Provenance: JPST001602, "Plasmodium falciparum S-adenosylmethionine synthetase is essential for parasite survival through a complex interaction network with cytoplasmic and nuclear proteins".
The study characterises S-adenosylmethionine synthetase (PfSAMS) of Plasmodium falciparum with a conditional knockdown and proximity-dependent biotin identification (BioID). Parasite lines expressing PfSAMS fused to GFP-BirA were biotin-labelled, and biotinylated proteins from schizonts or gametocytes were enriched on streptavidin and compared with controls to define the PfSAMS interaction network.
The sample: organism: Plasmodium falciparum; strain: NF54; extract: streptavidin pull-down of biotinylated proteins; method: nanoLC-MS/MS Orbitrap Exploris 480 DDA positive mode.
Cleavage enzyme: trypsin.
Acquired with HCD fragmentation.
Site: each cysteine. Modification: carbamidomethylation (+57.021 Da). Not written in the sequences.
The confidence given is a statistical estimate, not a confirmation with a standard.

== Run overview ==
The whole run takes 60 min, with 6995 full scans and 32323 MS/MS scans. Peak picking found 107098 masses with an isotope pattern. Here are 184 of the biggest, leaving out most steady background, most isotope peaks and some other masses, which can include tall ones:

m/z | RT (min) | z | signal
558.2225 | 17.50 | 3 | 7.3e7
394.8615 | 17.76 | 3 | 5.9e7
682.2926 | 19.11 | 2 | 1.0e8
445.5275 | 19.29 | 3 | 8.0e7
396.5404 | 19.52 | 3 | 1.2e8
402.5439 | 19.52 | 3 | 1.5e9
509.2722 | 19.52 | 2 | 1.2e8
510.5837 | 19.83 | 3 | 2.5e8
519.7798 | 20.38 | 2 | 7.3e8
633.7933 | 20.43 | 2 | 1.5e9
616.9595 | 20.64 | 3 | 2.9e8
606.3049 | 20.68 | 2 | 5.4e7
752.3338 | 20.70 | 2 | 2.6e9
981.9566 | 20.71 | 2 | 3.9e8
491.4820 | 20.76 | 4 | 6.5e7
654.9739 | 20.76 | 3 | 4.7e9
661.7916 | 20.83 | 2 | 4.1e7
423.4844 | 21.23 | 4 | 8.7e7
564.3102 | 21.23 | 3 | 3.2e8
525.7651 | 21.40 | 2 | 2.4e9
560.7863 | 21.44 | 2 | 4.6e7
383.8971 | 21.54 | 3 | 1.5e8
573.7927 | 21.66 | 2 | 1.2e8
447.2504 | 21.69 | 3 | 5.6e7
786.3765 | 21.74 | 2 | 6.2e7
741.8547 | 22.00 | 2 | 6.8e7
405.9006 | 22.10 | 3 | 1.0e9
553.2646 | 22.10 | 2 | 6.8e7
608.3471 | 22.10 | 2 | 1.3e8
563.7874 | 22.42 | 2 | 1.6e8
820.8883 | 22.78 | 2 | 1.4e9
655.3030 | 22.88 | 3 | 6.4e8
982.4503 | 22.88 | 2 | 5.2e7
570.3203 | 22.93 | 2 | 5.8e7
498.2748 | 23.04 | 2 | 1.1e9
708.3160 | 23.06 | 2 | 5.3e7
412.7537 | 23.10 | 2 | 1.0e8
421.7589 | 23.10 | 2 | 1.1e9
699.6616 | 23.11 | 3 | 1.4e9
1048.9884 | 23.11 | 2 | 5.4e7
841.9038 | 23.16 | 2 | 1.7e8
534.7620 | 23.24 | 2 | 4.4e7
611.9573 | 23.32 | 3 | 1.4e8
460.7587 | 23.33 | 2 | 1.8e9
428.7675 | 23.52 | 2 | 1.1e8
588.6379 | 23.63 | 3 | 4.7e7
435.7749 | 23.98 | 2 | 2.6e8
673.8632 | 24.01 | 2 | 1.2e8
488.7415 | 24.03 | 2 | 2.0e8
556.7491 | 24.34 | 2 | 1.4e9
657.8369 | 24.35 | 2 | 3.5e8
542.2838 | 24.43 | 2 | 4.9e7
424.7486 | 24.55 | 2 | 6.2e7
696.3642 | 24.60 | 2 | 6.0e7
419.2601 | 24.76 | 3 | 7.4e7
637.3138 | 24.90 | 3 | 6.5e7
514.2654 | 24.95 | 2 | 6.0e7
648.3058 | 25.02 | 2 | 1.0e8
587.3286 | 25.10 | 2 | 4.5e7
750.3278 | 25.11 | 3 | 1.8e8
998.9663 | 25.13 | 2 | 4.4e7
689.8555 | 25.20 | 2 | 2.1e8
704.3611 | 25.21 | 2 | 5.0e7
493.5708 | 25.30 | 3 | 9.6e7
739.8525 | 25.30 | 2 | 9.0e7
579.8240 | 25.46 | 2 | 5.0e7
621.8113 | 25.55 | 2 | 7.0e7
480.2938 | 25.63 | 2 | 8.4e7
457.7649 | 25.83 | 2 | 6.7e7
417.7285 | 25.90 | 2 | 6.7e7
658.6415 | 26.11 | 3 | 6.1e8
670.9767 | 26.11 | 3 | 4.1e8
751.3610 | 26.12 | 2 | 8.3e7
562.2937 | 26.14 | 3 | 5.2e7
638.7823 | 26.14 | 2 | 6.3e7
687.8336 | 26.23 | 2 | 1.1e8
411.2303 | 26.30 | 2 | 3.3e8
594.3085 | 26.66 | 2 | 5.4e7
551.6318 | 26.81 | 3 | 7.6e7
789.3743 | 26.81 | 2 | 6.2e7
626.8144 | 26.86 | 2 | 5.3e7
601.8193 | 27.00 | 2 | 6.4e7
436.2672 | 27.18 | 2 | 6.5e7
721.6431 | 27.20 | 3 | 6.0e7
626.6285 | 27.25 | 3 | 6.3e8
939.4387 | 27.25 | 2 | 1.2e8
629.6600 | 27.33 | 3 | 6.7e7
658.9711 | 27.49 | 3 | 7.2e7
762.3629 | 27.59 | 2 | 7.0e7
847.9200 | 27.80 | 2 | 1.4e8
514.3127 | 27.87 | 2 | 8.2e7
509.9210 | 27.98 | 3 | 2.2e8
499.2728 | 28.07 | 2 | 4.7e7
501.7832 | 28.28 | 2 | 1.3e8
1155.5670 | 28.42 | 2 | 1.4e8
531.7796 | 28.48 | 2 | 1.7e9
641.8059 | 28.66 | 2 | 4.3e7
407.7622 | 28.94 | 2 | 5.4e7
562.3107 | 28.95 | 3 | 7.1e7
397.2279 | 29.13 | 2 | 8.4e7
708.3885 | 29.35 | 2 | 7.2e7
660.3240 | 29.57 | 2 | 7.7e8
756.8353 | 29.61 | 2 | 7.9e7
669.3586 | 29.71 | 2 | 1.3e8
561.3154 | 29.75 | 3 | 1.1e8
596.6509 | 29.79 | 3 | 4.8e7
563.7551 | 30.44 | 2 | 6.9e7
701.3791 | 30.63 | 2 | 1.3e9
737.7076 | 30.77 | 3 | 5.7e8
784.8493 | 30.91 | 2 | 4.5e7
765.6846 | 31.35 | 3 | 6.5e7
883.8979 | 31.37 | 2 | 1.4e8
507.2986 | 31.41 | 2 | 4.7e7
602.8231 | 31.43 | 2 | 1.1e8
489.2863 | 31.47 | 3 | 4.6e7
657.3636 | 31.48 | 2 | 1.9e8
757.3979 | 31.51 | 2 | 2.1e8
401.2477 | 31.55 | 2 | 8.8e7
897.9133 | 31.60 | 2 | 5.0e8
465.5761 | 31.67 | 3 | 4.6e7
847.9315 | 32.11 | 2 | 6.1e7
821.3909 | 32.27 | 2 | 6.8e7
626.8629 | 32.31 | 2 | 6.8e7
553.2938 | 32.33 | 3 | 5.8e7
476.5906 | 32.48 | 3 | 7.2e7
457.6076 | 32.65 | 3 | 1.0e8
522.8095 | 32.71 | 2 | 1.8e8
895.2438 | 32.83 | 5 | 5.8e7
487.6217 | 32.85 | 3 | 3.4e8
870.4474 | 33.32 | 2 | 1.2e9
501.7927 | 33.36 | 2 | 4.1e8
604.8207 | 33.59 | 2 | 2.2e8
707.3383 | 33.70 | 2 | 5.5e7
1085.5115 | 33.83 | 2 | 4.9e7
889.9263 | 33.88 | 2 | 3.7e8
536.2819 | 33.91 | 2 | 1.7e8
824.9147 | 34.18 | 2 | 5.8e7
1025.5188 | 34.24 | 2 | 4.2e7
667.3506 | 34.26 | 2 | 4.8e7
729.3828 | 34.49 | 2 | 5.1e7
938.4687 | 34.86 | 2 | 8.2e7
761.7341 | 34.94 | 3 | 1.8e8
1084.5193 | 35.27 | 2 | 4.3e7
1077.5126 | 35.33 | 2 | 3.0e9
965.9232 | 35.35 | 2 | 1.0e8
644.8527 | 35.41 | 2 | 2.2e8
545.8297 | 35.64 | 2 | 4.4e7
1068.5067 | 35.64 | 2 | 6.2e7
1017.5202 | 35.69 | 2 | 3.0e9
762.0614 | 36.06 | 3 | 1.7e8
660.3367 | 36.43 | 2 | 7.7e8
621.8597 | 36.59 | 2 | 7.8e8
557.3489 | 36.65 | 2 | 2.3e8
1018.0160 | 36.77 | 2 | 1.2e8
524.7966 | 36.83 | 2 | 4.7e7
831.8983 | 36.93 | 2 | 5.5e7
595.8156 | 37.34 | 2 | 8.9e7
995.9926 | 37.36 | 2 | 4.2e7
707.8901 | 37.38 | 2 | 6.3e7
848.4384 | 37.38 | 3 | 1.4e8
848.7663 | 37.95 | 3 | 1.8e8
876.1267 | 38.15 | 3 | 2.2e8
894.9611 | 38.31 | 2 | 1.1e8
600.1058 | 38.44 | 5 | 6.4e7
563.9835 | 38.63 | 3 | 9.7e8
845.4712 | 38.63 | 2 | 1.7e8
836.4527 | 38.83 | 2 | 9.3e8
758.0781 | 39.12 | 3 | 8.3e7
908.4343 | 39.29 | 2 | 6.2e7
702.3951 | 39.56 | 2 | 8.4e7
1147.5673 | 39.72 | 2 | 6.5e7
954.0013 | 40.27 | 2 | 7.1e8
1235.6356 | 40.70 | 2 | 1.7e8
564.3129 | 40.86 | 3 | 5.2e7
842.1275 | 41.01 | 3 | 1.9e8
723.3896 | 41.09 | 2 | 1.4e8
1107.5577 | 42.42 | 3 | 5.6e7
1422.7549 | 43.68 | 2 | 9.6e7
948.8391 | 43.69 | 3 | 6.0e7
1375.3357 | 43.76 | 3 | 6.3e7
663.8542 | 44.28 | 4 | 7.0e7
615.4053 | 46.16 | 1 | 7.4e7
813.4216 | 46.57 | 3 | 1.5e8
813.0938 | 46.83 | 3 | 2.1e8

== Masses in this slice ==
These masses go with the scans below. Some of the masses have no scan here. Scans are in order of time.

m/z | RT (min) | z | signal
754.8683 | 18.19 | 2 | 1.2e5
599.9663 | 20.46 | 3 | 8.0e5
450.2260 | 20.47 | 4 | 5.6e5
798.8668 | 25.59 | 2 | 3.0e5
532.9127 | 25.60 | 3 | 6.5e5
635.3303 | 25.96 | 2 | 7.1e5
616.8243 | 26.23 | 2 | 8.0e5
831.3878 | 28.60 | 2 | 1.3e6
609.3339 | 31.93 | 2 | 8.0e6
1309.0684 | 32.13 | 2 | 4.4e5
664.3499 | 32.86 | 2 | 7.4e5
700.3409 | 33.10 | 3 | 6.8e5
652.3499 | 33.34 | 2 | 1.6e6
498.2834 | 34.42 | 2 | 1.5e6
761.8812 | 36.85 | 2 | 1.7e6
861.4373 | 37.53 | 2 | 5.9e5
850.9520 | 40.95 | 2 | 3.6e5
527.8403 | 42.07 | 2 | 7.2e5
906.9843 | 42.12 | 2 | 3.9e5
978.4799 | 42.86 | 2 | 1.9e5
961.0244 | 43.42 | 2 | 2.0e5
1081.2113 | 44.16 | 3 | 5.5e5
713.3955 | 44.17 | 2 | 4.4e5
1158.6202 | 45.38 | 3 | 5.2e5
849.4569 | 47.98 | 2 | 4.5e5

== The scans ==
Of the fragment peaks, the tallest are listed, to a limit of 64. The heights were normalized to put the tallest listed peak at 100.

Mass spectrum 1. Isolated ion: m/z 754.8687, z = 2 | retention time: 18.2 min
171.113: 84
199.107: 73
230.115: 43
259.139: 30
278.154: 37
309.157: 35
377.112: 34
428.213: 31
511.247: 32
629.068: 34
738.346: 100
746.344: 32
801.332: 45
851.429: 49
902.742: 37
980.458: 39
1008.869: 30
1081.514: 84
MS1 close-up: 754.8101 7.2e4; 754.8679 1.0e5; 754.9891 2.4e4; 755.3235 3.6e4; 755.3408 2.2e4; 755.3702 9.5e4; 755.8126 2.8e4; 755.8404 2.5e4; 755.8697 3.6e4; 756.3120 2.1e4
Putative peptide: TPTQTEIGQENYK
ID confidence: high, 90%
Next best: n/a
Peak labels:
| m/z | ion |
|---|---|
| 738.346 | y6+ |
| 851.429 | y7+ |
| 980.458 | y8+ |
| 1081.514 | y9+ |
| 199.107 | b2+ |
| 428.213 | b4+ |
| 511.247 | b5-H2O+ |
| 171.113 | a2+ |
| 746.344 | precursor-NH3++ |
| 230.115 | TQ internal |

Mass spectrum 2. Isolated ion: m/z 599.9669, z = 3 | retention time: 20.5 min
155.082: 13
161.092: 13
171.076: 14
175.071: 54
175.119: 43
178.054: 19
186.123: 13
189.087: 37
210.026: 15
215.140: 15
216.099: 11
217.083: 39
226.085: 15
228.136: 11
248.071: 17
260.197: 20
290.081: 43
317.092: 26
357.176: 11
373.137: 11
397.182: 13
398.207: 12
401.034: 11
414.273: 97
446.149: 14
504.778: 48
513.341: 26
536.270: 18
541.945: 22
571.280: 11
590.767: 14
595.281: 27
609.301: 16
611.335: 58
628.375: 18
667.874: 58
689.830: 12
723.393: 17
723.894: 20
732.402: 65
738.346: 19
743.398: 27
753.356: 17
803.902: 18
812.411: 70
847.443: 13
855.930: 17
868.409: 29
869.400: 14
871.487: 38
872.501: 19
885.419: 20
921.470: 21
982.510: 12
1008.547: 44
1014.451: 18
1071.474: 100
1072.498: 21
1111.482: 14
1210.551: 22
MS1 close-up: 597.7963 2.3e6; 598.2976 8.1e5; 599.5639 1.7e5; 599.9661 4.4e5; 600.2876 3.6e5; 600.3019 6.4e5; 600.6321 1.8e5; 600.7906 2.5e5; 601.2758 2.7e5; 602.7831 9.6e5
Putative peptide: SSCEINVHKDDVPGIK
ID confidence: very high, 99%
Next best: n/a
Peak labels:
| m/z | ion |
|---|---|
| 260.197 | y2+ |
| 414.273 | y4+ |
| 513.341 | y5+ |
| 628.375 | y6+ |
| 743.398 | y7+ |
| 871.487 | y8+ |
| 1008.547 | y9+ |
| 504.778 | y9++ |
| 611.335 | y11++ |
| 667.874 | y12++ |
| 732.402 | y13++ |
| 812.411 | y14++ |
| 541.945 | y14+++ |
| 855.930 | y15++ |
| 175.071 | b2+ |
| 723.393 | y13-H2O++ |
| 723.894 | y13-NH3++ |
| 803.902 | y14-NH3++ |
| 317.092 | b3-H2O+ |
| 155.082 | PG internal |
| 228.136 | IN internal |
| 248.071 | SC internal |
| 290.081 | CE internal |
| 357.176 | EIN internal |
Probable co-eluting peptide: KGEFETGFER, charge 2, m/z 600.29; its peaks: y1+ 175.119, b2+ 186.123, y5+ 609.301, y6+ 738.346, y8+ 1014.451, y9+ 1071.474

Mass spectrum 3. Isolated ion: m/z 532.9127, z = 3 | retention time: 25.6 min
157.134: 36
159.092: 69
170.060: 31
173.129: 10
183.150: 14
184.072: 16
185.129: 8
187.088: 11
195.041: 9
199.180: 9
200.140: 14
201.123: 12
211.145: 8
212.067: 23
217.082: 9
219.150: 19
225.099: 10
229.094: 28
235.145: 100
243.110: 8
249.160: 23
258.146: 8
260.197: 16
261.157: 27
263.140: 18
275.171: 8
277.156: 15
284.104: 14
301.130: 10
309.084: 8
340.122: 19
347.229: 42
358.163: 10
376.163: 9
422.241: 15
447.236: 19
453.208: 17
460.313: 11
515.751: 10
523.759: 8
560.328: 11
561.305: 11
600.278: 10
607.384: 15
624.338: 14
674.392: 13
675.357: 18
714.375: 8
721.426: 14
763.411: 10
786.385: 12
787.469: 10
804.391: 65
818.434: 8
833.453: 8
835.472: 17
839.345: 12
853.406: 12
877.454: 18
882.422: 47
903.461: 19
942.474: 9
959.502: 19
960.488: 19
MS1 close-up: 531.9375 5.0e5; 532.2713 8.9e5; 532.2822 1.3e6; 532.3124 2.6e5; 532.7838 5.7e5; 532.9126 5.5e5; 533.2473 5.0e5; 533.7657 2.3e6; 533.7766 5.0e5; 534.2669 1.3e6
Putative peptide: SHDIFEDESYNIK
ID confidence: high, 90%
Next best: n/a
Peak labels:
| m/z | ion |
|---|---|
| 260.197 | y2+ |
| 624.338 | y5+ |
| 225.099 | b2+ |
| 340.122 | b3+ |
| 453.208 | b4+ |
| 600.278 | b5+ |
Probable co-eluting peptide: NNNNFISLK, charge 2, m/z 532.28; its peaks: b2+ 229.094, y3+ 347.229, y4+ 460.313, y5+ 607.384, y6+ 721.426, y7+ 835.472

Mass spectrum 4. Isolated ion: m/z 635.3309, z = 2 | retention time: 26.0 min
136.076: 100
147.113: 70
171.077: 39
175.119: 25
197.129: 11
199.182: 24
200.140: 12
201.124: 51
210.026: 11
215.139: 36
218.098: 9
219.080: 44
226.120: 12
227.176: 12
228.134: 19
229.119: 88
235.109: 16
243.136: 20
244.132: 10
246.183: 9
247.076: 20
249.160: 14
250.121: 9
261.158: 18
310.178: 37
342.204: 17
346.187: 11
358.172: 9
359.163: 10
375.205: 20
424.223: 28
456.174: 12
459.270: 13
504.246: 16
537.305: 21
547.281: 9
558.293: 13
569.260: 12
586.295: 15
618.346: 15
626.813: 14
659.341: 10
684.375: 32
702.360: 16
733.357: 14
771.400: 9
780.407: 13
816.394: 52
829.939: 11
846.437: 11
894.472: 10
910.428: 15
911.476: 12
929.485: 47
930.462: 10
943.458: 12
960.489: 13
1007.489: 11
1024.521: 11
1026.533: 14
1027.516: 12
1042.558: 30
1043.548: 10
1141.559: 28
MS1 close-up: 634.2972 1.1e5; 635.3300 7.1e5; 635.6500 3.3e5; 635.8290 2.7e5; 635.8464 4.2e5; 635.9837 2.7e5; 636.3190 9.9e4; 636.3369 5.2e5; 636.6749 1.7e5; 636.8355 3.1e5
Putative peptide: KDDNIFLNYK
ID confidence: very high, 99%
Next best: n/a
Peak labels:
| m/z | ion |
|---|---|
| 147.113 | y1+ |
| 310.178 | y2+ |
| 424.223 | y3+ |
| 537.305 | y4+ |
| 684.375 | y5+ |
| 1026.533 | y8+ |
| 1141.559 | y9+ |
| 244.132 | b2+ |
| 359.163 | b3+ |
| 586.295 | b5+ |
| 733.357 | b6+ |
| 846.437 | b7+ |
| 960.489 | b8+ |
| 894.472 | y7-NH3+ |
| 226.120 | b2-H2O+ |
| 456.174 | b4-NH3+ |
| 569.260 | b5-NH3+ |
| 358.172 | b6-H2O++ |
| 943.458 | b8-NH3+ |
| 558.293 | a5+ |
| 626.813 | precursor-NH3++ |
| 375.205 | NIF internal |
| 136.076 | immonium Y |
Probable co-eluting peptide: VEILNNELGNR, charge 2, m/z 635.84; its peaks: y1+ 175.119, b2+ 229.119, b3+ 342.204, y3+ 346.187, y4+ 459.270, y6+ 702.360, y8+ 929.485

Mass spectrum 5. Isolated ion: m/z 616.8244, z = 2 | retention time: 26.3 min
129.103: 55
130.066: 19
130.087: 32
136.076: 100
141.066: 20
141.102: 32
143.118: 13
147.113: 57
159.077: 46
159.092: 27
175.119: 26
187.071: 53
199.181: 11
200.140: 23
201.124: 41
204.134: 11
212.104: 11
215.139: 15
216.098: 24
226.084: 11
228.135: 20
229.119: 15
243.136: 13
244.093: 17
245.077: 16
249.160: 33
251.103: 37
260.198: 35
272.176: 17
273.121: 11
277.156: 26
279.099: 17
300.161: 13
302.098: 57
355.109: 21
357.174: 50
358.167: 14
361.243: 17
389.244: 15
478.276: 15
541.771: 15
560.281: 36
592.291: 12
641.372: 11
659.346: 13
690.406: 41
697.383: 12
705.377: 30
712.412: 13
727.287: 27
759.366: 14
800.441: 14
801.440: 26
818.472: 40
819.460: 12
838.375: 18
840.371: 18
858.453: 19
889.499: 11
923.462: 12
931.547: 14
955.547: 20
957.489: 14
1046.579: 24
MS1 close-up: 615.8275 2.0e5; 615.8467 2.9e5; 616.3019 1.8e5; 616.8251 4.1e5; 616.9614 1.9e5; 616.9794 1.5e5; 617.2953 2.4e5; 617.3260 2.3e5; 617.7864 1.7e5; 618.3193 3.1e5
Putative peptide: GEDIQSEITLK
ID confidence: very high, 99%
Next best: n/a
Peak labels:
| m/z | ion |
|---|---|
| 147.113 | y1+ |
| 260.198 | y2+ |
| 361.243 | y3+ |
| 690.406 | y6+ |
| 818.472 | y7+ |
| 931.547 | y8+ |
| 1046.579 | y9+ |
| 187.071 | b2+ |
| 302.098 | b3+ |
| 129.103 | y1-H2O+ |
| 130.087 | y1-NH3+ |
| 800.441 | y7-H2O+ |
| 801.440 | y7-NH3+ |
| 159.077 | a2+ |

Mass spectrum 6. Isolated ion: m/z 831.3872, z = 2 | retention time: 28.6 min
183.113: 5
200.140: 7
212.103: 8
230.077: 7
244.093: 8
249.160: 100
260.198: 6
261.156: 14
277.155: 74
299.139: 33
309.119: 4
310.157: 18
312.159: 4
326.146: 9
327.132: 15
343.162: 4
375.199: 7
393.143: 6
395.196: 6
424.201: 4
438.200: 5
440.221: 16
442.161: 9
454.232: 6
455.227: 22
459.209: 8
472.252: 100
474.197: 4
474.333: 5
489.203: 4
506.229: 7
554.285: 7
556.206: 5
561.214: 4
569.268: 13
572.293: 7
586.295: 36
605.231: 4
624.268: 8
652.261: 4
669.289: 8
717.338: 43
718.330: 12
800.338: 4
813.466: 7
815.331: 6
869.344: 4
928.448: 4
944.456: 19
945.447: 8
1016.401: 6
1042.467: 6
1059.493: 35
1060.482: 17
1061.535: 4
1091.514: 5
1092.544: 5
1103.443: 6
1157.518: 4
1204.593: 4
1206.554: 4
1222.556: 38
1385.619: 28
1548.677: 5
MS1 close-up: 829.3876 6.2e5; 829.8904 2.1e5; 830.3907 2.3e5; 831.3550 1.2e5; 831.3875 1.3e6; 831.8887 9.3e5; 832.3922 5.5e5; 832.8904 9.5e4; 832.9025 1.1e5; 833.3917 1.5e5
Putative peptide: IYYYDNIMNPNNK
ID confidence: very high, 99%
Next best: n/a
Peak labels:
| m/z | ion |
|---|---|
| 261.156 | y2+ |
| 375.199 | y3+ |
| 472.252 | y4+ |
| 586.295 | y5+ |
| 717.338 | y6+ |
| 944.456 | y8+ |
| 1059.493 | y9+ |
| 1222.556 | y10+ |
| 1385.619 | y11+ |
| 1548.677 | y12+ |
| 277.155 | b2+ |
| 440.221 | b3+ |
| 455.227 | y4-NH3+ |
| 569.268 | y5-NH3+ |
| 1042.467 | y9-NH3+ |
| 815.331 | b6-NH3+ |
| 249.160 | a2+ |
| 212.103 | NP internal |
| 230.077 | DN internal |
| 299.139 | YY-CO internal |
| 326.146 | NPN internal |
| 327.132 | YY internal |
| 343.162 | DNI internal |
| 393.143 | YDN internal |
| 442.161 | YYD internal |
| 506.229 | YDNI internal |
| 556.206 | YYDN internal |

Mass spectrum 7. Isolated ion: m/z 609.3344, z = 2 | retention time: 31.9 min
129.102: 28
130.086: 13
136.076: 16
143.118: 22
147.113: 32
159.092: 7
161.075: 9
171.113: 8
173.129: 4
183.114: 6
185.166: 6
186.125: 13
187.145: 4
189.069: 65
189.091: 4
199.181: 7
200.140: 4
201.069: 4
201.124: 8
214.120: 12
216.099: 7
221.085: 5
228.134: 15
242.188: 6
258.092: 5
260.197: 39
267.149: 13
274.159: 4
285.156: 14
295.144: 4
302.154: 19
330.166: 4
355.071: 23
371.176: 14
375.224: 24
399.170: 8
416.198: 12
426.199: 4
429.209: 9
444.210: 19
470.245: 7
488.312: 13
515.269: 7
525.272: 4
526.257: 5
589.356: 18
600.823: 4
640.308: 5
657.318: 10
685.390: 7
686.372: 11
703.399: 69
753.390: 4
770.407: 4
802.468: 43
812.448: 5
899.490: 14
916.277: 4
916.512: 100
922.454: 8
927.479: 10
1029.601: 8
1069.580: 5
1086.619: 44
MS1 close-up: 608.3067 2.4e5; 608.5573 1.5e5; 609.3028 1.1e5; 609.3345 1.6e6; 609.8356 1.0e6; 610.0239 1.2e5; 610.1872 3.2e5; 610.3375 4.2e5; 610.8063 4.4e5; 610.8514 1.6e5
Putative peptide: MGINVNTLDLK
ID confidence: very high, 99%
Next best: n/a
Peak labels:
| m/z | ion |
|---|---|
| 147.113 | y1+ |
| 260.197 | y2+ |
| 375.224 | y3+ |
| 488.312 | y4+ |
| 589.356 | y5+ |
| 703.399 | y6+ |
| 802.468 | y7+ |
| 916.512 | y8+ |
| 1029.601 | y9+ |
| 1086.619 | y10+ |
| 189.069 | b2+ |
| 302.154 | b3+ |
| 416.198 | b4+ |
| 515.269 | b5+ |
| 129.102 | y1-H2O+ |
| 130.086 | y1-NH3+ |
| 242.188 | y2-H2O+ |
| 685.390 | y6-H2O+ |
| 686.372 | y6-NH3+ |
| 899.490 | y8-NH3+ |
| 399.170 | b4-NH3+ |
| 161.075 | a2+ |
| 274.159 | a3+ |
| 600.823 | precursor-NH3++ |
| 143.118 | GI-CO internal |
| 171.113 | GI internal |
| 186.125 | NV-CO internal |
| 200.140 | IN-CO internal |
| 214.120 | NV internal |
| 216.099 | NT internal |
| 228.134 | IN internal |
| 285.156 | GIN internal |
| 330.166 | TLD internal |
| 429.209 | NVNT internal |
| 444.210 | NTLD internal |

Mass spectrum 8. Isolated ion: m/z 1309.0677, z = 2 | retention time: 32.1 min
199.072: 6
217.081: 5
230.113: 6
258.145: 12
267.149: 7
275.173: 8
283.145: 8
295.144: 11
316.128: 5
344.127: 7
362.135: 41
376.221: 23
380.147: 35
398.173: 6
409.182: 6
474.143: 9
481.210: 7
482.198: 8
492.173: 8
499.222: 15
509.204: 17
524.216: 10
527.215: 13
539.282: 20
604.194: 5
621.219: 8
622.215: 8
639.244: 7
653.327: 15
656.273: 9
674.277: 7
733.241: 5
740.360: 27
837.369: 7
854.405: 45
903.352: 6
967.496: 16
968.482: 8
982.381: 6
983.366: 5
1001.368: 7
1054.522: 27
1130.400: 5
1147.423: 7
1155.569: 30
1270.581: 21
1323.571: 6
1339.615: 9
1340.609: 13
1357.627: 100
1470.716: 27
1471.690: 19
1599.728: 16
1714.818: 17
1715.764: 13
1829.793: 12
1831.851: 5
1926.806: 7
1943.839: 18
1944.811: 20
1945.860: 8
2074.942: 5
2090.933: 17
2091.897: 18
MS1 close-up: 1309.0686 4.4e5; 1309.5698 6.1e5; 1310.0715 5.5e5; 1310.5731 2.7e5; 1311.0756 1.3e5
Putative peptide: ESYFFNDDEISDTSLNSNYTQK
ID confidence: very high, 99%
Next best: n/a
Peak labels:
| m/z | ion |
|---|---|
| 275.173 | y2+ |
| 376.221 | y3+ |
| 539.282 | y4+ |
| 653.327 | y5+ |
| 740.360 | y6+ |
| 854.405 | y7+ |
| 967.496 | y8+ |
| 1054.522 | y9+ |
| 1155.569 | y10+ |
| 1270.581 | y11+ |
| 1357.627 | y12+ |
| 1470.716 | y13+ |
| 1599.728 | y14+ |
| 1829.793 | y16+ |
| 1943.839 | y17+ |
| 2090.933 | y18+ |
| 217.081 | b2+ |
| 380.147 | b3+ |
| 527.215 | b4+ |
| 674.277 | b5+ |
| 903.352 | b7+ |
| 1147.423 | b9+ |
| 258.145 | y2-NH3+ |
| 837.369 | y7-NH3+ |
| 1339.615 | y12-H2O+ |
| 1340.609 | y12-NH3+ |
| 1926.806 | y17-NH3+ |
| 199.072 | b2-H2O+ |
| 362.135 | b3-H2O+ |
| 509.204 | b4-H2O+ |
| 656.273 | b5-H2O+ |
| 1001.368 | b8-NH3+ |
| 1130.400 | b9-NH3+ |
| 499.222 | a4+ |
| 230.113 | TQ internal |
| 267.149 | FF-CO internal |
| 295.144 | FF internal |
| 316.128 | NSN internal |
| 398.173 | SYF internal |
| 492.173 | FNDD internal |
| 524.216 | FFND internal |

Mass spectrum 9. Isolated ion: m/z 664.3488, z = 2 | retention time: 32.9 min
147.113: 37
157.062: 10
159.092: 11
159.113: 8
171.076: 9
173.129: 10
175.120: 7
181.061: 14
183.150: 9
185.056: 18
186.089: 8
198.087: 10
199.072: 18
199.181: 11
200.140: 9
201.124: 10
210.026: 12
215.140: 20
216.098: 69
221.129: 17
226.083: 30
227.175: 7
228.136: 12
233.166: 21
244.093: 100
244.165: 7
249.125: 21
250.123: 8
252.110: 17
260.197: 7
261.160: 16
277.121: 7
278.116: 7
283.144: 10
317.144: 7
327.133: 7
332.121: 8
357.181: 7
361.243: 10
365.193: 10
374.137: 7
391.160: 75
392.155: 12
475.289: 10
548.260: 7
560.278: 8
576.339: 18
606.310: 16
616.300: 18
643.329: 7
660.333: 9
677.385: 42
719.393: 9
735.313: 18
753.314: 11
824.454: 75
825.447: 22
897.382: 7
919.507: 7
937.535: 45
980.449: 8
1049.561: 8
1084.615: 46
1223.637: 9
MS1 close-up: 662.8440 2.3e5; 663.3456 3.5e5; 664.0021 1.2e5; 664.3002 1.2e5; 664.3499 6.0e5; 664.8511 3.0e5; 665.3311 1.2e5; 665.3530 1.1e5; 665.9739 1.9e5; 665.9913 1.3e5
Putative peptide: NEFLFTTNTLK
ID confidence: very high, 99%
Next best: n/a
Peak labels:
| m/z | ion |
|---|---|
| 147.113 | y1+ |
| 260.197 | y2+ |
| 361.243 | y3+ |
| 475.289 | y4+ |
| 576.339 | y5+ |
| 677.385 | y6+ |
| 824.454 | y7+ |
| 937.535 | y8+ |
| 1084.615 | y9+ |
| 244.093 | b2+ |
| 391.160 | b3+ |
| 226.083 | b2-H2O+ |
| 374.137 | b3-NH3+ |
| 216.098 | a2+ |
| 215.140 | TL internal |
| 221.129 | FT-CO internal |
| 233.166 | FL-CO internal |
| 249.125 | FT internal |
| 261.160 | FL internal |
| 277.121 | EF internal |
| 317.144 | TTN internal |

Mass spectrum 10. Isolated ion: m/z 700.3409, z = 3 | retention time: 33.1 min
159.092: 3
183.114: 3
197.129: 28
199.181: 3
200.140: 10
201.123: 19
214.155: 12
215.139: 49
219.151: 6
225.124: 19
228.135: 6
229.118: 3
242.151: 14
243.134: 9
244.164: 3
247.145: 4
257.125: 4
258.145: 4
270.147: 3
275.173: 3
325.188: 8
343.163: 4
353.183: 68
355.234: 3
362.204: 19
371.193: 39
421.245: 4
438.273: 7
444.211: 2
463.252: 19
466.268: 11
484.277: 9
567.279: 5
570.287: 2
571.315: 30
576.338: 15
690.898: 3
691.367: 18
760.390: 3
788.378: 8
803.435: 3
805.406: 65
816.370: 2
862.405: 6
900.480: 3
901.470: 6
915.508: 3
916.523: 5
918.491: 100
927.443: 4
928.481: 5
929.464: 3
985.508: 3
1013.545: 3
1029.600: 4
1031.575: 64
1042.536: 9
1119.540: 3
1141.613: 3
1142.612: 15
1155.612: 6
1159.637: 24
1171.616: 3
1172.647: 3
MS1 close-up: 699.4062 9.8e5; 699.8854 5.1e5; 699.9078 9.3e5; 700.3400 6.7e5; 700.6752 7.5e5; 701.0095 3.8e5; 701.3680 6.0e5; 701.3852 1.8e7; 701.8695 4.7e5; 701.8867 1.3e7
Putative peptide: no peptide assigned

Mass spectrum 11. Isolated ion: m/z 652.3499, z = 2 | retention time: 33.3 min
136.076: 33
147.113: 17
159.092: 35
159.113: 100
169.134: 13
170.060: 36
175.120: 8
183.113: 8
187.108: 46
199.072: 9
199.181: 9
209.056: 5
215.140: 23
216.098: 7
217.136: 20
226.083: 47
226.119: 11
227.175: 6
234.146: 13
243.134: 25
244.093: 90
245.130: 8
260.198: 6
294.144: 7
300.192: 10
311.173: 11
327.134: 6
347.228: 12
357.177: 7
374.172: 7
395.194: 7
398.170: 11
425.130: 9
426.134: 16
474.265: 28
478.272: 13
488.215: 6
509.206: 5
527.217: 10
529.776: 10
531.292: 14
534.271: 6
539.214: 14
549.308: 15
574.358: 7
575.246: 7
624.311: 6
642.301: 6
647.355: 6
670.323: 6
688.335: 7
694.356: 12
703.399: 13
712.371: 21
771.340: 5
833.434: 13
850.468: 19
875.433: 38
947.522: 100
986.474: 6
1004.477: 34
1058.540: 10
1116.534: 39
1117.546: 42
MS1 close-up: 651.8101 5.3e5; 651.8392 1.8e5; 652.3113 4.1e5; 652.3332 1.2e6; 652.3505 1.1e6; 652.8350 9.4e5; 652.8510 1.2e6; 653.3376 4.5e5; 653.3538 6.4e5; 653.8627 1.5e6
Putative peptide: ENIPFENSLLK
ID confidence: very high, 99%
Next best: n/a
Peak labels:
| m/z | ion |
|---|---|
| 147.113 | y1+ |
| 260.198 | y2+ |
| 574.358 | y5+ |
| 703.399 | y6+ |
| 850.468 | y7+ |
| 947.522 | y8+ |
| 474.265 | y8++ |
| 244.093 | b2+ |
| 357.177 | b3+ |
| 833.434 | y7-NH3+ |
| 226.083 | b2-H2O+ |
| 216.098 | a2+ |
| 374.172 | PFE internal |
| 488.215 | PFEN internal |
| 575.246 | PFENS internal |
| 688.335 | PFENSL internal |

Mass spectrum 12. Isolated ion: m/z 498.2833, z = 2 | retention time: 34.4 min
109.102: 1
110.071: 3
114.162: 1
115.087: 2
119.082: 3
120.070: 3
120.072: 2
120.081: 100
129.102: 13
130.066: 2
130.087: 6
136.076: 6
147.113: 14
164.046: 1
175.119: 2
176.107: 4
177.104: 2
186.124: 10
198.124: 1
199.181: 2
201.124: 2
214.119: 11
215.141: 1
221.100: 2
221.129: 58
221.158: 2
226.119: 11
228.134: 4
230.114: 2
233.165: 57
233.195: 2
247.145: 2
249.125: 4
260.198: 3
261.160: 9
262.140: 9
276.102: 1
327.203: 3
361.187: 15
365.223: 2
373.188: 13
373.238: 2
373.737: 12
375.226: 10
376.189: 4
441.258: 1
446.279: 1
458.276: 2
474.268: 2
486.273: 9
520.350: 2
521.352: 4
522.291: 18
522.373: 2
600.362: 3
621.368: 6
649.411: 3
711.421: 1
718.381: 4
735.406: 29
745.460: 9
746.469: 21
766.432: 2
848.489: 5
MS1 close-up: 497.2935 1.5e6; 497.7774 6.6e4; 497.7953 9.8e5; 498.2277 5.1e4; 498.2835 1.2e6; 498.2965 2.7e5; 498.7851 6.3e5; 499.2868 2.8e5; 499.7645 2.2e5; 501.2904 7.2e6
Putative peptide: FINVFLDK
ID confidence: very high, 99%
Next best: n/a
Peak labels:
| m/z | ion |
|---|---|
| 147.113 | y1+ |
| 262.140 | y2+ |
| 375.226 | y3+ |
| 522.291 | y4+ |
| 621.368 | y5+ |
| 735.406 | y6+ |
| 848.489 | y7+ |
| 261.160 | b2+ |
| 474.268 | b4+ |
| 129.102 | y1-H2O+ |
| 130.087 | y1-NH3+ |
| 718.381 | y6-NH3+ |
| 233.165 | a2+ |
| 446.279 | a4+ |
| 186.124 | NV-CO internal |
| 214.119 | NV internal |
| 228.134 | IN internal |
| 247.145 | VF internal |
| 327.203 | INV internal |
| 361.187 | NVF internal |
| 376.189 | FLD internal |
| 120.081 | immonium F |

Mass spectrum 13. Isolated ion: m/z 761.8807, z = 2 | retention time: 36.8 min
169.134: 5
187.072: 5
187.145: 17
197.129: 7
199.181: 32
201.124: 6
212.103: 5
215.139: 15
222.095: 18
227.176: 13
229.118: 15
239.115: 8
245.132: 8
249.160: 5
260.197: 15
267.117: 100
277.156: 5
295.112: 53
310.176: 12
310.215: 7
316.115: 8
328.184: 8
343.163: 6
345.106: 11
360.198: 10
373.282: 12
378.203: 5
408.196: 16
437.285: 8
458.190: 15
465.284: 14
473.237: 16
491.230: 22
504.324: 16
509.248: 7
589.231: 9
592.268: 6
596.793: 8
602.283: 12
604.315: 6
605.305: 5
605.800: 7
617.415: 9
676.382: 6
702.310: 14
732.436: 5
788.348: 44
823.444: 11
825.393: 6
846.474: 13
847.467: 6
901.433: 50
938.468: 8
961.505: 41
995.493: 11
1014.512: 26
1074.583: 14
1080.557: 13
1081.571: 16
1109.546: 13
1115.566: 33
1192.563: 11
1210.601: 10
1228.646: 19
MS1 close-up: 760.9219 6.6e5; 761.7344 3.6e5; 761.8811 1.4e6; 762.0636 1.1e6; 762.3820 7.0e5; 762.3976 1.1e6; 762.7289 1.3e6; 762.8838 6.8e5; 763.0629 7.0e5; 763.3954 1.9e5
Putative peptide: MYLTILGEEYYK
ID confidence: very high, 99%
Next best: n/a
Peak labels:
| m/z | ion |
|---|---|
| 310.176 | y2+ |
| 473.237 | y3+ |
| 602.283 | y4+ |
| 788.348 | y6+ |
| 901.433 | y7+ |
| 1014.512 | y8+ |
| 1115.566 | y9+ |
| 1228.646 | y10+ |
| 295.112 | b2+ |
| 408.196 | b3+ |
| 509.248 | b4+ |
| 491.230 | b4-H2O+ |
| 604.315 | b5-H2O+ |
| 267.117 | a2+ |
| 187.072 | GE internal |
| 187.145 | LT-CO internal |
| 197.129 | LT-H2O internal |
| 199.181 | IL-CO internal |
| 215.139 | LT internal |
| 227.176 | IL internal |
| 249.160 | YL-CO internal |
| 277.156 | YL internal |
| 316.115 | GEE internal |
| 378.203 | YLT internal |

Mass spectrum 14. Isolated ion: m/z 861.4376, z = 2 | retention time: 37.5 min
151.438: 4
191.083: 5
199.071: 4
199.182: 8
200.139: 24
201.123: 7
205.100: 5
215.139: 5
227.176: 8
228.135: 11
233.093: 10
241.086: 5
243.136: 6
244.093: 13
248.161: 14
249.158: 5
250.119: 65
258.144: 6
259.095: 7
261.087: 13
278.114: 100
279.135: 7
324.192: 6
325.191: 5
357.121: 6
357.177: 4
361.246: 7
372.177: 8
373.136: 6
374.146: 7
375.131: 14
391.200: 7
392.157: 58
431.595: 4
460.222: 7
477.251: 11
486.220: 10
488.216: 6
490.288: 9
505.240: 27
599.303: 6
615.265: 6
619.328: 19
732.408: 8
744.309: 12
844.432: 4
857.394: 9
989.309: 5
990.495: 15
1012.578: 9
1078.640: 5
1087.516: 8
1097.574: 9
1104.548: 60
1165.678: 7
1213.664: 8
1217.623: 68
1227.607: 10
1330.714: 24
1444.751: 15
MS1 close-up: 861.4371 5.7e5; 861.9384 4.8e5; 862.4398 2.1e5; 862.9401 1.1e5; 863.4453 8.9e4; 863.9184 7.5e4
Putative peptide: NYNIINEEIEEITK
ID confidence: very high, 99%
Next best: n/a
Peak labels:
| m/z | ion |
|---|---|
| 248.161 | y2+ |
| 361.246 | y3+ |
| 490.288 | y4+ |
| 619.328 | y5+ |
| 732.408 | y6+ |
| 990.495 | y8+ |
| 1104.548 | y9+ |
| 1217.623 | y10+ |
| 1330.714 | y11+ |
| 1444.751 | y12+ |
| 278.114 | b2+ |
| 392.157 | b3+ |
| 505.240 | b4+ |
| 844.432 | y7-NH3+ |
| 1087.516 | y9-NH3+ |
| 261.087 | b2-NH3+ |
| 374.146 | b3-H2O+ |
| 375.131 | b3-NH3+ |
| 488.216 | b4-NH3+ |
| 250.119 | a2+ |
| 199.182 | II-CO internal |
| 200.139 | NI-CO internal |
| 215.139 | IT internal |
| 227.176 | II internal |
| 228.135 | NI internal |
| 243.136 | EI internal |
| 244.093 | NE internal |
| 357.177 | INE internal |
| 372.177 | EEI internal |
| 373.136 | NEE internal |
| 391.200 | YNI internal |
| 486.220 | INEE internal |

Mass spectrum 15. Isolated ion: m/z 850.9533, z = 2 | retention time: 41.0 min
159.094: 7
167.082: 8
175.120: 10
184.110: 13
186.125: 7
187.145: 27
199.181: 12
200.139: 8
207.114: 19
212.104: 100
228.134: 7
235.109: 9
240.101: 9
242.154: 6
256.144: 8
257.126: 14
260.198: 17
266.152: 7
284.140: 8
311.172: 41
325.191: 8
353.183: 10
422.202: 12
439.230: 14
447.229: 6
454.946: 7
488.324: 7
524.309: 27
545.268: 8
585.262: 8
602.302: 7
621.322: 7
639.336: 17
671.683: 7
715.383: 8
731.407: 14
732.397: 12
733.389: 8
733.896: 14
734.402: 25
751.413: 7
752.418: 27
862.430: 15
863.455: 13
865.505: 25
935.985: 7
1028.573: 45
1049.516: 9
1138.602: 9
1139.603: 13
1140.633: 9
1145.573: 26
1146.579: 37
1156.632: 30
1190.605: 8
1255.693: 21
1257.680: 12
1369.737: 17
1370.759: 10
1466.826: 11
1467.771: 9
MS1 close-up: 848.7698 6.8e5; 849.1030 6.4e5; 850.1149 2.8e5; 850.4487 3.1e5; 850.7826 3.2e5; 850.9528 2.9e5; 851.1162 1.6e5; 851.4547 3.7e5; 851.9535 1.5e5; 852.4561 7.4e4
Putative peptide: YAPNVQYLLDTYIK
ID confidence: very high, 99%
Next best: n/a
Peak labels:
| m/z | ion |
|---|---|
| 260.198 | y2+ |
| 524.309 | y4+ |
| 639.336 | y5+ |
| 752.418 | y6+ |
| 865.505 | y7+ |
| 1028.573 | y8+ |
| 1156.632 | y9+ |
| 1255.693 | y10+ |
| 1369.737 | y11+ |
| 733.896 | y12++ |
| 235.109 | b2+ |
| 545.268 | b5+ |
| 621.322 | y5-H2O+ |
| 734.402 | y6-H2O+ |
| 1138.602 | y9-H2O+ |
| 1139.603 | y9-NH3+ |
| 207.114 | a2+ |
| 311.172 | PNV internal |
| 439.230 | PNVQ internal |
| 715.383 | PNVQYL internal |

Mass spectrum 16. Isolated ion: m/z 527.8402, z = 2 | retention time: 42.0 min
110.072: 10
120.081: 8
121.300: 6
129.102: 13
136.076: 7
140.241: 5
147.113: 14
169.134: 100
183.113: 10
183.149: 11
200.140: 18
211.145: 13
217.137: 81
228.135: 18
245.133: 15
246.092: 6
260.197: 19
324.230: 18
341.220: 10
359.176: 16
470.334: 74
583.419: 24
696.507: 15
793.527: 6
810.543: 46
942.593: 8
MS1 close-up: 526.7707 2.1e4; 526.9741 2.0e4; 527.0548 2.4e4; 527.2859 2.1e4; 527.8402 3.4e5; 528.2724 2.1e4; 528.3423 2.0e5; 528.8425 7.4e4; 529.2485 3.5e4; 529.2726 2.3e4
Putative peptide: LMNILPLLK
ID confidence: very high, 99%
Next best: n/a
Peak labels:
| m/z | ion |
|---|---|
| 147.113 | y1+ |
| 260.197 | y2+ |
| 470.334 | y4+ |
| 583.419 | y5+ |
| 696.507 | y6+ |
| 810.543 | y7+ |
| 245.133 | b2+ |
| 359.176 | b3+ |
| 129.102 | y1-H2O+ |
| 793.527 | y7-NH3+ |
| 217.137 | a2+ |
| 183.149 | LP-CO internal |
| 200.140 | NI-CO internal |
| 211.145 | LP internal |
| 228.135 | NI internal |
| 246.092 | MN internal |
| 324.230 | ILP internal |
| 341.220 | NIL internal |

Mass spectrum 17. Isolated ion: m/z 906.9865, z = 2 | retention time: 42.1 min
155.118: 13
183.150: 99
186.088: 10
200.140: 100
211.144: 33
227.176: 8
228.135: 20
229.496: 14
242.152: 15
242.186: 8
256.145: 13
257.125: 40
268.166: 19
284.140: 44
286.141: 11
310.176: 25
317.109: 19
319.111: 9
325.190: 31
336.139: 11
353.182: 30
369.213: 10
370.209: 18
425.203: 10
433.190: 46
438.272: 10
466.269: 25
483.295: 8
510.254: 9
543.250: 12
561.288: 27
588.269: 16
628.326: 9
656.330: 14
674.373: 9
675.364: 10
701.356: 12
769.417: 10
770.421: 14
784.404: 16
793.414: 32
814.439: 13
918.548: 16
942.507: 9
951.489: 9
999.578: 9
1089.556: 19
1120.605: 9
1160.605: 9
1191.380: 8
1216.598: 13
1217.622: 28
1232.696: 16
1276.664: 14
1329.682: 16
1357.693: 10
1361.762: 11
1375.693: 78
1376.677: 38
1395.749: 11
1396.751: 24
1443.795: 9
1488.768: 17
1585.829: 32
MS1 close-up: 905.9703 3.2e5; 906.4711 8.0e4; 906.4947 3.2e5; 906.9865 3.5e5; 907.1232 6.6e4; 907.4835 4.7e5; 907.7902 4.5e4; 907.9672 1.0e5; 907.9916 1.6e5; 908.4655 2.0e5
Putative peptide: NIPIGTGAFQLLYDYK
ID confidence: very high, 99%
Next best: n/a
Peak labels:
| m/z | ion |
|---|---|
| 310.176 | y2+ |
| 425.203 | y3+ |
| 588.269 | y4+ |
| 701.356 | y5+ |
| 814.439 | y6+ |
| 942.507 | y7+ |
| 1089.556 | y8+ |
| 1160.605 | y9+ |
| 1217.622 | y10+ |
| 1375.693 | y12+ |
| 1488.768 | y13+ |
| 1585.829 | y14+ |
| 793.414 | y14++ |
| 228.135 | b2+ |
| 325.190 | b3+ |
| 438.272 | b4+ |
| 1357.693 | y12-H2O+ |
| 784.404 | y14-H2O++ |
| 200.140 | a2+ |
| 268.166 | PIG internal |
| 369.213 | PIGT internal |

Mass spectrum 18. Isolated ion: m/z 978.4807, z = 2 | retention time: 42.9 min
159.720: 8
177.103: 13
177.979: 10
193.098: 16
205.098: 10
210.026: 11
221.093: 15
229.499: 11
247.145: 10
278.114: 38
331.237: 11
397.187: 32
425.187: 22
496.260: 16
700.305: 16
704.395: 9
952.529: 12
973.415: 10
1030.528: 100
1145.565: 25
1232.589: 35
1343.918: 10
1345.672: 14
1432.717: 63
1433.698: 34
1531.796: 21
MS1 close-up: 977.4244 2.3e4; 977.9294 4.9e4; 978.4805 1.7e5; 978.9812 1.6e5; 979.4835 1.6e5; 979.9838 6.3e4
Putative peptide: GYGFVSLSDPQDMLDALK
ID confidence: very high, 99%
Next best: n/a
Peak labels:
| m/z | ion |
|---|---|
| 331.237 | y3+ |
| 1030.528 | y9+ |
| 1145.565 | y10+ |
| 1232.589 | y11+ |
| 1345.672 | y12+ |
| 1432.717 | y13+ |
| 1531.796 | y14+ |
| 221.093 | b2+ |
| 278.114 | b3+ |
| 425.187 | b4+ |
| 193.098 | a2+ |
| 397.187 | a4+ |
| 177.103 | GF-CO internal |
| 205.098 | GF internal |
| 247.145 | FV internal |
| 700.305 | PQDMLD internal |

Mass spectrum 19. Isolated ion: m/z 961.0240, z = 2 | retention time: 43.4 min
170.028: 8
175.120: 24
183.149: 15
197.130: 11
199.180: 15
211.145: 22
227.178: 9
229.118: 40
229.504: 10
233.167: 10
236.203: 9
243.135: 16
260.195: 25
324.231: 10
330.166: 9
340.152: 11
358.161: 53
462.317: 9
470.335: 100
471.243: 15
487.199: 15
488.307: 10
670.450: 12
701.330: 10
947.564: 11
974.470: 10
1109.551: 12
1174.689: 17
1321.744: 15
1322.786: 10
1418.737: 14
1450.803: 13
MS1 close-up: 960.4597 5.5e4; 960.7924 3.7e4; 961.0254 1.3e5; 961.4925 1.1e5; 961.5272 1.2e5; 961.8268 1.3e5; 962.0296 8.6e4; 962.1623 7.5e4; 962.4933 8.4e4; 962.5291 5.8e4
Putative peptide: LDELEFNLNYSIPIIK
ID confidence: very high, 99%
Next best: n/a
Peak labels:
| m/z | ion |
|---|---|
| 260.195 | y2+ |
| 470.335 | y4+ |
| 670.450 | y6+ |
| 947.564 | y8+ |
| 1174.689 | y10+ |
| 1321.744 | y11+ |
| 1450.803 | y12+ |
| 229.118 | b2+ |
| 358.161 | b3+ |
| 471.243 | b4+ |
| 974.470 | b8+ |
| 340.152 | b3-H2O+ |
| 330.166 | a3+ |
| 183.149 | IP-CO internal |
| 199.180 | II-CO internal |
| 211.145 | IP internal |
| 227.178 | II internal |
| 243.135 | EL internal |
| 324.231 | IPI internal |

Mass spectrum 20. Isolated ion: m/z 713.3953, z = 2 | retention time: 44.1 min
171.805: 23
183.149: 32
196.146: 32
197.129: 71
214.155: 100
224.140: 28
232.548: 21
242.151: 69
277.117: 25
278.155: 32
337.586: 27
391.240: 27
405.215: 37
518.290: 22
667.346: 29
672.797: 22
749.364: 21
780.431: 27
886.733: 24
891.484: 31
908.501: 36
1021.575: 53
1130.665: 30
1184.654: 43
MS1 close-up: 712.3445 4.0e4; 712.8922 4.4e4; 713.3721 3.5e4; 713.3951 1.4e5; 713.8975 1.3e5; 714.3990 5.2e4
Putative peptide: QLYIQLFEIMK
ID confidence: very high, 99%
Next best: n/a
Peak labels:
| m/z | ion |
|---|---|
| 278.155 | y2+ |
| 391.240 | y3+ |
| 667.346 | y5+ |
| 780.431 | y6+ |
| 908.501 | y7+ |
| 1021.575 | y8+ |
| 1184.654 | y9+ |
| 242.151 | b2+ |
| 405.215 | b3+ |
| 518.290 | b4+ |
| 224.140 | b2-H2O+ |
| 214.155 | a2+ |
| 277.117 | FE internal |

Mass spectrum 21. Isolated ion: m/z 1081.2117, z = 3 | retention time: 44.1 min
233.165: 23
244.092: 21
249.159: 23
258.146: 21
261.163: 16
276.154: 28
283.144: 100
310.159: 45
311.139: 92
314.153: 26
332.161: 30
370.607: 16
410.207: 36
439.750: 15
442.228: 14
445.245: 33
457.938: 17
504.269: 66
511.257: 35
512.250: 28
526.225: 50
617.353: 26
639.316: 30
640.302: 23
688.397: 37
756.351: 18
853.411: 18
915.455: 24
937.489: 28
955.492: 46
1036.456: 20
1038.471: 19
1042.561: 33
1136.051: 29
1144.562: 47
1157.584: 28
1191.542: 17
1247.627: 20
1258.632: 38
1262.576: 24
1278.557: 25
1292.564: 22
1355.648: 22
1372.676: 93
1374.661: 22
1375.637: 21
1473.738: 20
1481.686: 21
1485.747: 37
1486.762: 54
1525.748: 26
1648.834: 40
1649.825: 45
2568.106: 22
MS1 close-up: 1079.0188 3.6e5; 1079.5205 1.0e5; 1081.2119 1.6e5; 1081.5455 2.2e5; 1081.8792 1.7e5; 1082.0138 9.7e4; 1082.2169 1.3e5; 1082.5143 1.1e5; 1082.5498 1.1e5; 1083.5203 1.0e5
Putative peptide: YFVTPSFLPGQNELYINTDK[Biotin]AIDLEK
ID confidence: high, 90%
Next best: n/a
Peak labels:
| m/z | ion |
|---|---|
| 276.154 | y2+ |
| 504.269 | y4+ |
| 617.353 | y5+ |
| 688.397 | y6+ |
| 1042.561 | y7+ |
| 1157.584 | y8+ |
| 1258.632 | y9+ |
| 1372.676 | y10+ |
| 1485.747 | y11+ |
| 1648.834 | y12+ |
| 311.139 | b2+ |
| 410.207 | b3+ |
| 511.257 | b4+ |
| 955.492 | b8+ |
| 258.146 | y2-H2O+ |
| 1355.648 | y10-NH3+ |
| 937.489 | b8-H2O+ |
| 283.144 | a2+ |
| 244.092 | NE internal |
| 314.153 | PSF-H2O internal |
| 332.161 | PSF internal |
| 445.245 | FVTP internal |
| 526.225 | PGQNE internal |
| 1486.762 | y11+ iso1 |
| 1649.825 | y12+ iso1 |

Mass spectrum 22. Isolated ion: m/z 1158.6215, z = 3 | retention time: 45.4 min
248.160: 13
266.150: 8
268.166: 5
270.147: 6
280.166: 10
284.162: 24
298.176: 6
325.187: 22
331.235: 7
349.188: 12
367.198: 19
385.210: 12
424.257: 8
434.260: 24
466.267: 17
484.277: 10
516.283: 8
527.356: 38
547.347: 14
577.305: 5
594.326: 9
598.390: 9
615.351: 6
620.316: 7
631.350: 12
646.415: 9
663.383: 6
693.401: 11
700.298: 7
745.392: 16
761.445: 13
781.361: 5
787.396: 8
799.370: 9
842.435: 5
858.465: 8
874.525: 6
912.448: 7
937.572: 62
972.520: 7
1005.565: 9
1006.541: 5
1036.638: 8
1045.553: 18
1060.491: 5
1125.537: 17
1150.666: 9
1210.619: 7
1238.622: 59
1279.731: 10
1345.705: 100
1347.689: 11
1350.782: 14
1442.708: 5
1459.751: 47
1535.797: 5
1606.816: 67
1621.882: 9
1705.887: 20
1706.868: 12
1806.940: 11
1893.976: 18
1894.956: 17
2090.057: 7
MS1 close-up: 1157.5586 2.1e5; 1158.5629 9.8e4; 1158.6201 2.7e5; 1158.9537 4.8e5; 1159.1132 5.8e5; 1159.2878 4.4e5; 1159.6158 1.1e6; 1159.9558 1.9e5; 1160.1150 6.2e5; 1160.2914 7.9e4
Putative peptide: IIADHLSCTNIPSIFAVGDVAENVPELAPVAIK
ID confidence: high, 90%
Next best: n/a
Peak labels:
| m/z | ion |
|---|---|
| 331.235 | y3+ |
| 527.356 | y5+ |
| 598.390 | y6+ |
| 937.572 | y9+ |
| 1036.638 | y10+ |
| 1279.731 | y12+ |
| 1621.882 | y16+ |
| 663.383 | b6+ |
| 1125.537 | b10+ |
| 1238.622 | b11+ |
| 1535.797 | b14+ |
| 1210.619 | a11+ |
| 268.166 | APV internal |
| 280.166 | IPS-H2O internal |
| 298.176 | IPS internal |
| 516.283 | PSIFA internal |
| 615.351 | PSIFAV internal |
Probable co-eluting peptide: NLPVSTVFNPNEMIDVISVTK, charge 2, m/z 1159.11; its peaks: y2+ 248.160, b3+ 325.187, b4+ 424.257, y4+ 434.260, y5+ 547.347, y6+ 646.415, y7+ 761.445, y8+ 874.525, b9+ 972.520, y9+ 1005.565, y12+ 1345.705, y13+ 1459.751, y14+ 1606.816, y15+ 1705.887, y16+ 1806.940, y17+ 1893.976

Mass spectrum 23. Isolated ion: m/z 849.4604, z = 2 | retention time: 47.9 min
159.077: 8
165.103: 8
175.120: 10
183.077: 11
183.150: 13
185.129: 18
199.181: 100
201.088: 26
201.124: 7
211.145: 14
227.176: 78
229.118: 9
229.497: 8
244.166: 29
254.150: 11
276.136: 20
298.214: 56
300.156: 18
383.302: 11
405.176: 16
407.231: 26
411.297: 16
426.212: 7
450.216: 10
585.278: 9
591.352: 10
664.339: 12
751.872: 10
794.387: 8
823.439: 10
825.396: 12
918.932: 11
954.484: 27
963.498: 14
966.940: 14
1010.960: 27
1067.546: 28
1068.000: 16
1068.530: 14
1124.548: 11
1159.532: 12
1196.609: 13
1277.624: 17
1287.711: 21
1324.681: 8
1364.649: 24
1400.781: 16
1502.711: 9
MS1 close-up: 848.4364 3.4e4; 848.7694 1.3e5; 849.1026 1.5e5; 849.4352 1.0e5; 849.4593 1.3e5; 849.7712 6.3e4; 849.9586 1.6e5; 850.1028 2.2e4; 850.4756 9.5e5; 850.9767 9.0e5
Putative peptide: LLFQELMTMAIYPK
ID confidence: very high, 99%
Next best: n/a
Peak labels:
| m/z | ion |
|---|---|
| 244.166 | y2+ |
| 407.231 | y3+ |
| 591.352 | y5+ |
| 823.439 | y7+ |
| 954.484 | y8+ |
| 1196.609 | y10+ |
| 1324.681 | y11+ |
| 227.176 | b2+ |
| 199.181 | a2+ |
| 405.176 | FQE internal |

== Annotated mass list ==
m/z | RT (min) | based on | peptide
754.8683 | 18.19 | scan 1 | TPTQTEIGQENYK
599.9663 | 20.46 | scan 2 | SSCEINVHKDDVPGIK
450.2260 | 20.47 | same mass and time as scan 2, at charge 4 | SSCEINVHKDDVPGIK
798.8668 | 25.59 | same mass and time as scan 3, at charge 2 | SHDIFEDESYNIK
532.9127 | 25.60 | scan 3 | SHDIFEDESYNIK
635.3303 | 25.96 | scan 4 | KDDNIFLNYK
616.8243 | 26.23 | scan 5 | GEDIQSEITLK
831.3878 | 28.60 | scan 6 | IYYYDNIMNPNNK
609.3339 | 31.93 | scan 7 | MGINVNTLDLK
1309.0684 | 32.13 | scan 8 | ESYFFNDDEISDTSLNSNYTQK
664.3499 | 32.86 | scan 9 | NEFLFTTNTLK
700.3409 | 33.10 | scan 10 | no label
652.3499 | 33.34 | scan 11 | ENIPFENSLLK
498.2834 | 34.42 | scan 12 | FINVFLDK
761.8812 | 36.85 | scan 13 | MYLTILGEEYYK
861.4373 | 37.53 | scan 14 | NYNIINEEIEEITK
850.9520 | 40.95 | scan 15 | YAPNVQYLLDTYIK
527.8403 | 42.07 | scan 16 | LMNILPLLK
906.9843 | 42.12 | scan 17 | NIPIGTGAFQLLYDYK
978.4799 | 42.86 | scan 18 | GYGFVSLSDPQDMLDALK
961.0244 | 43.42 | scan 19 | LDELEFNLNYSIPIIK
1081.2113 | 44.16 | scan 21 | YFVTPSFLPGQNELYINTDK[Biotin]AIDLEK
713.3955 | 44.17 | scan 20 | QLYIQLFEIMK
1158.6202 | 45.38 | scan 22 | IIADHLSCTNIPSIFAVGDVAENVPELAPVAIK
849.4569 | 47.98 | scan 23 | LLFQELMTMAIYPK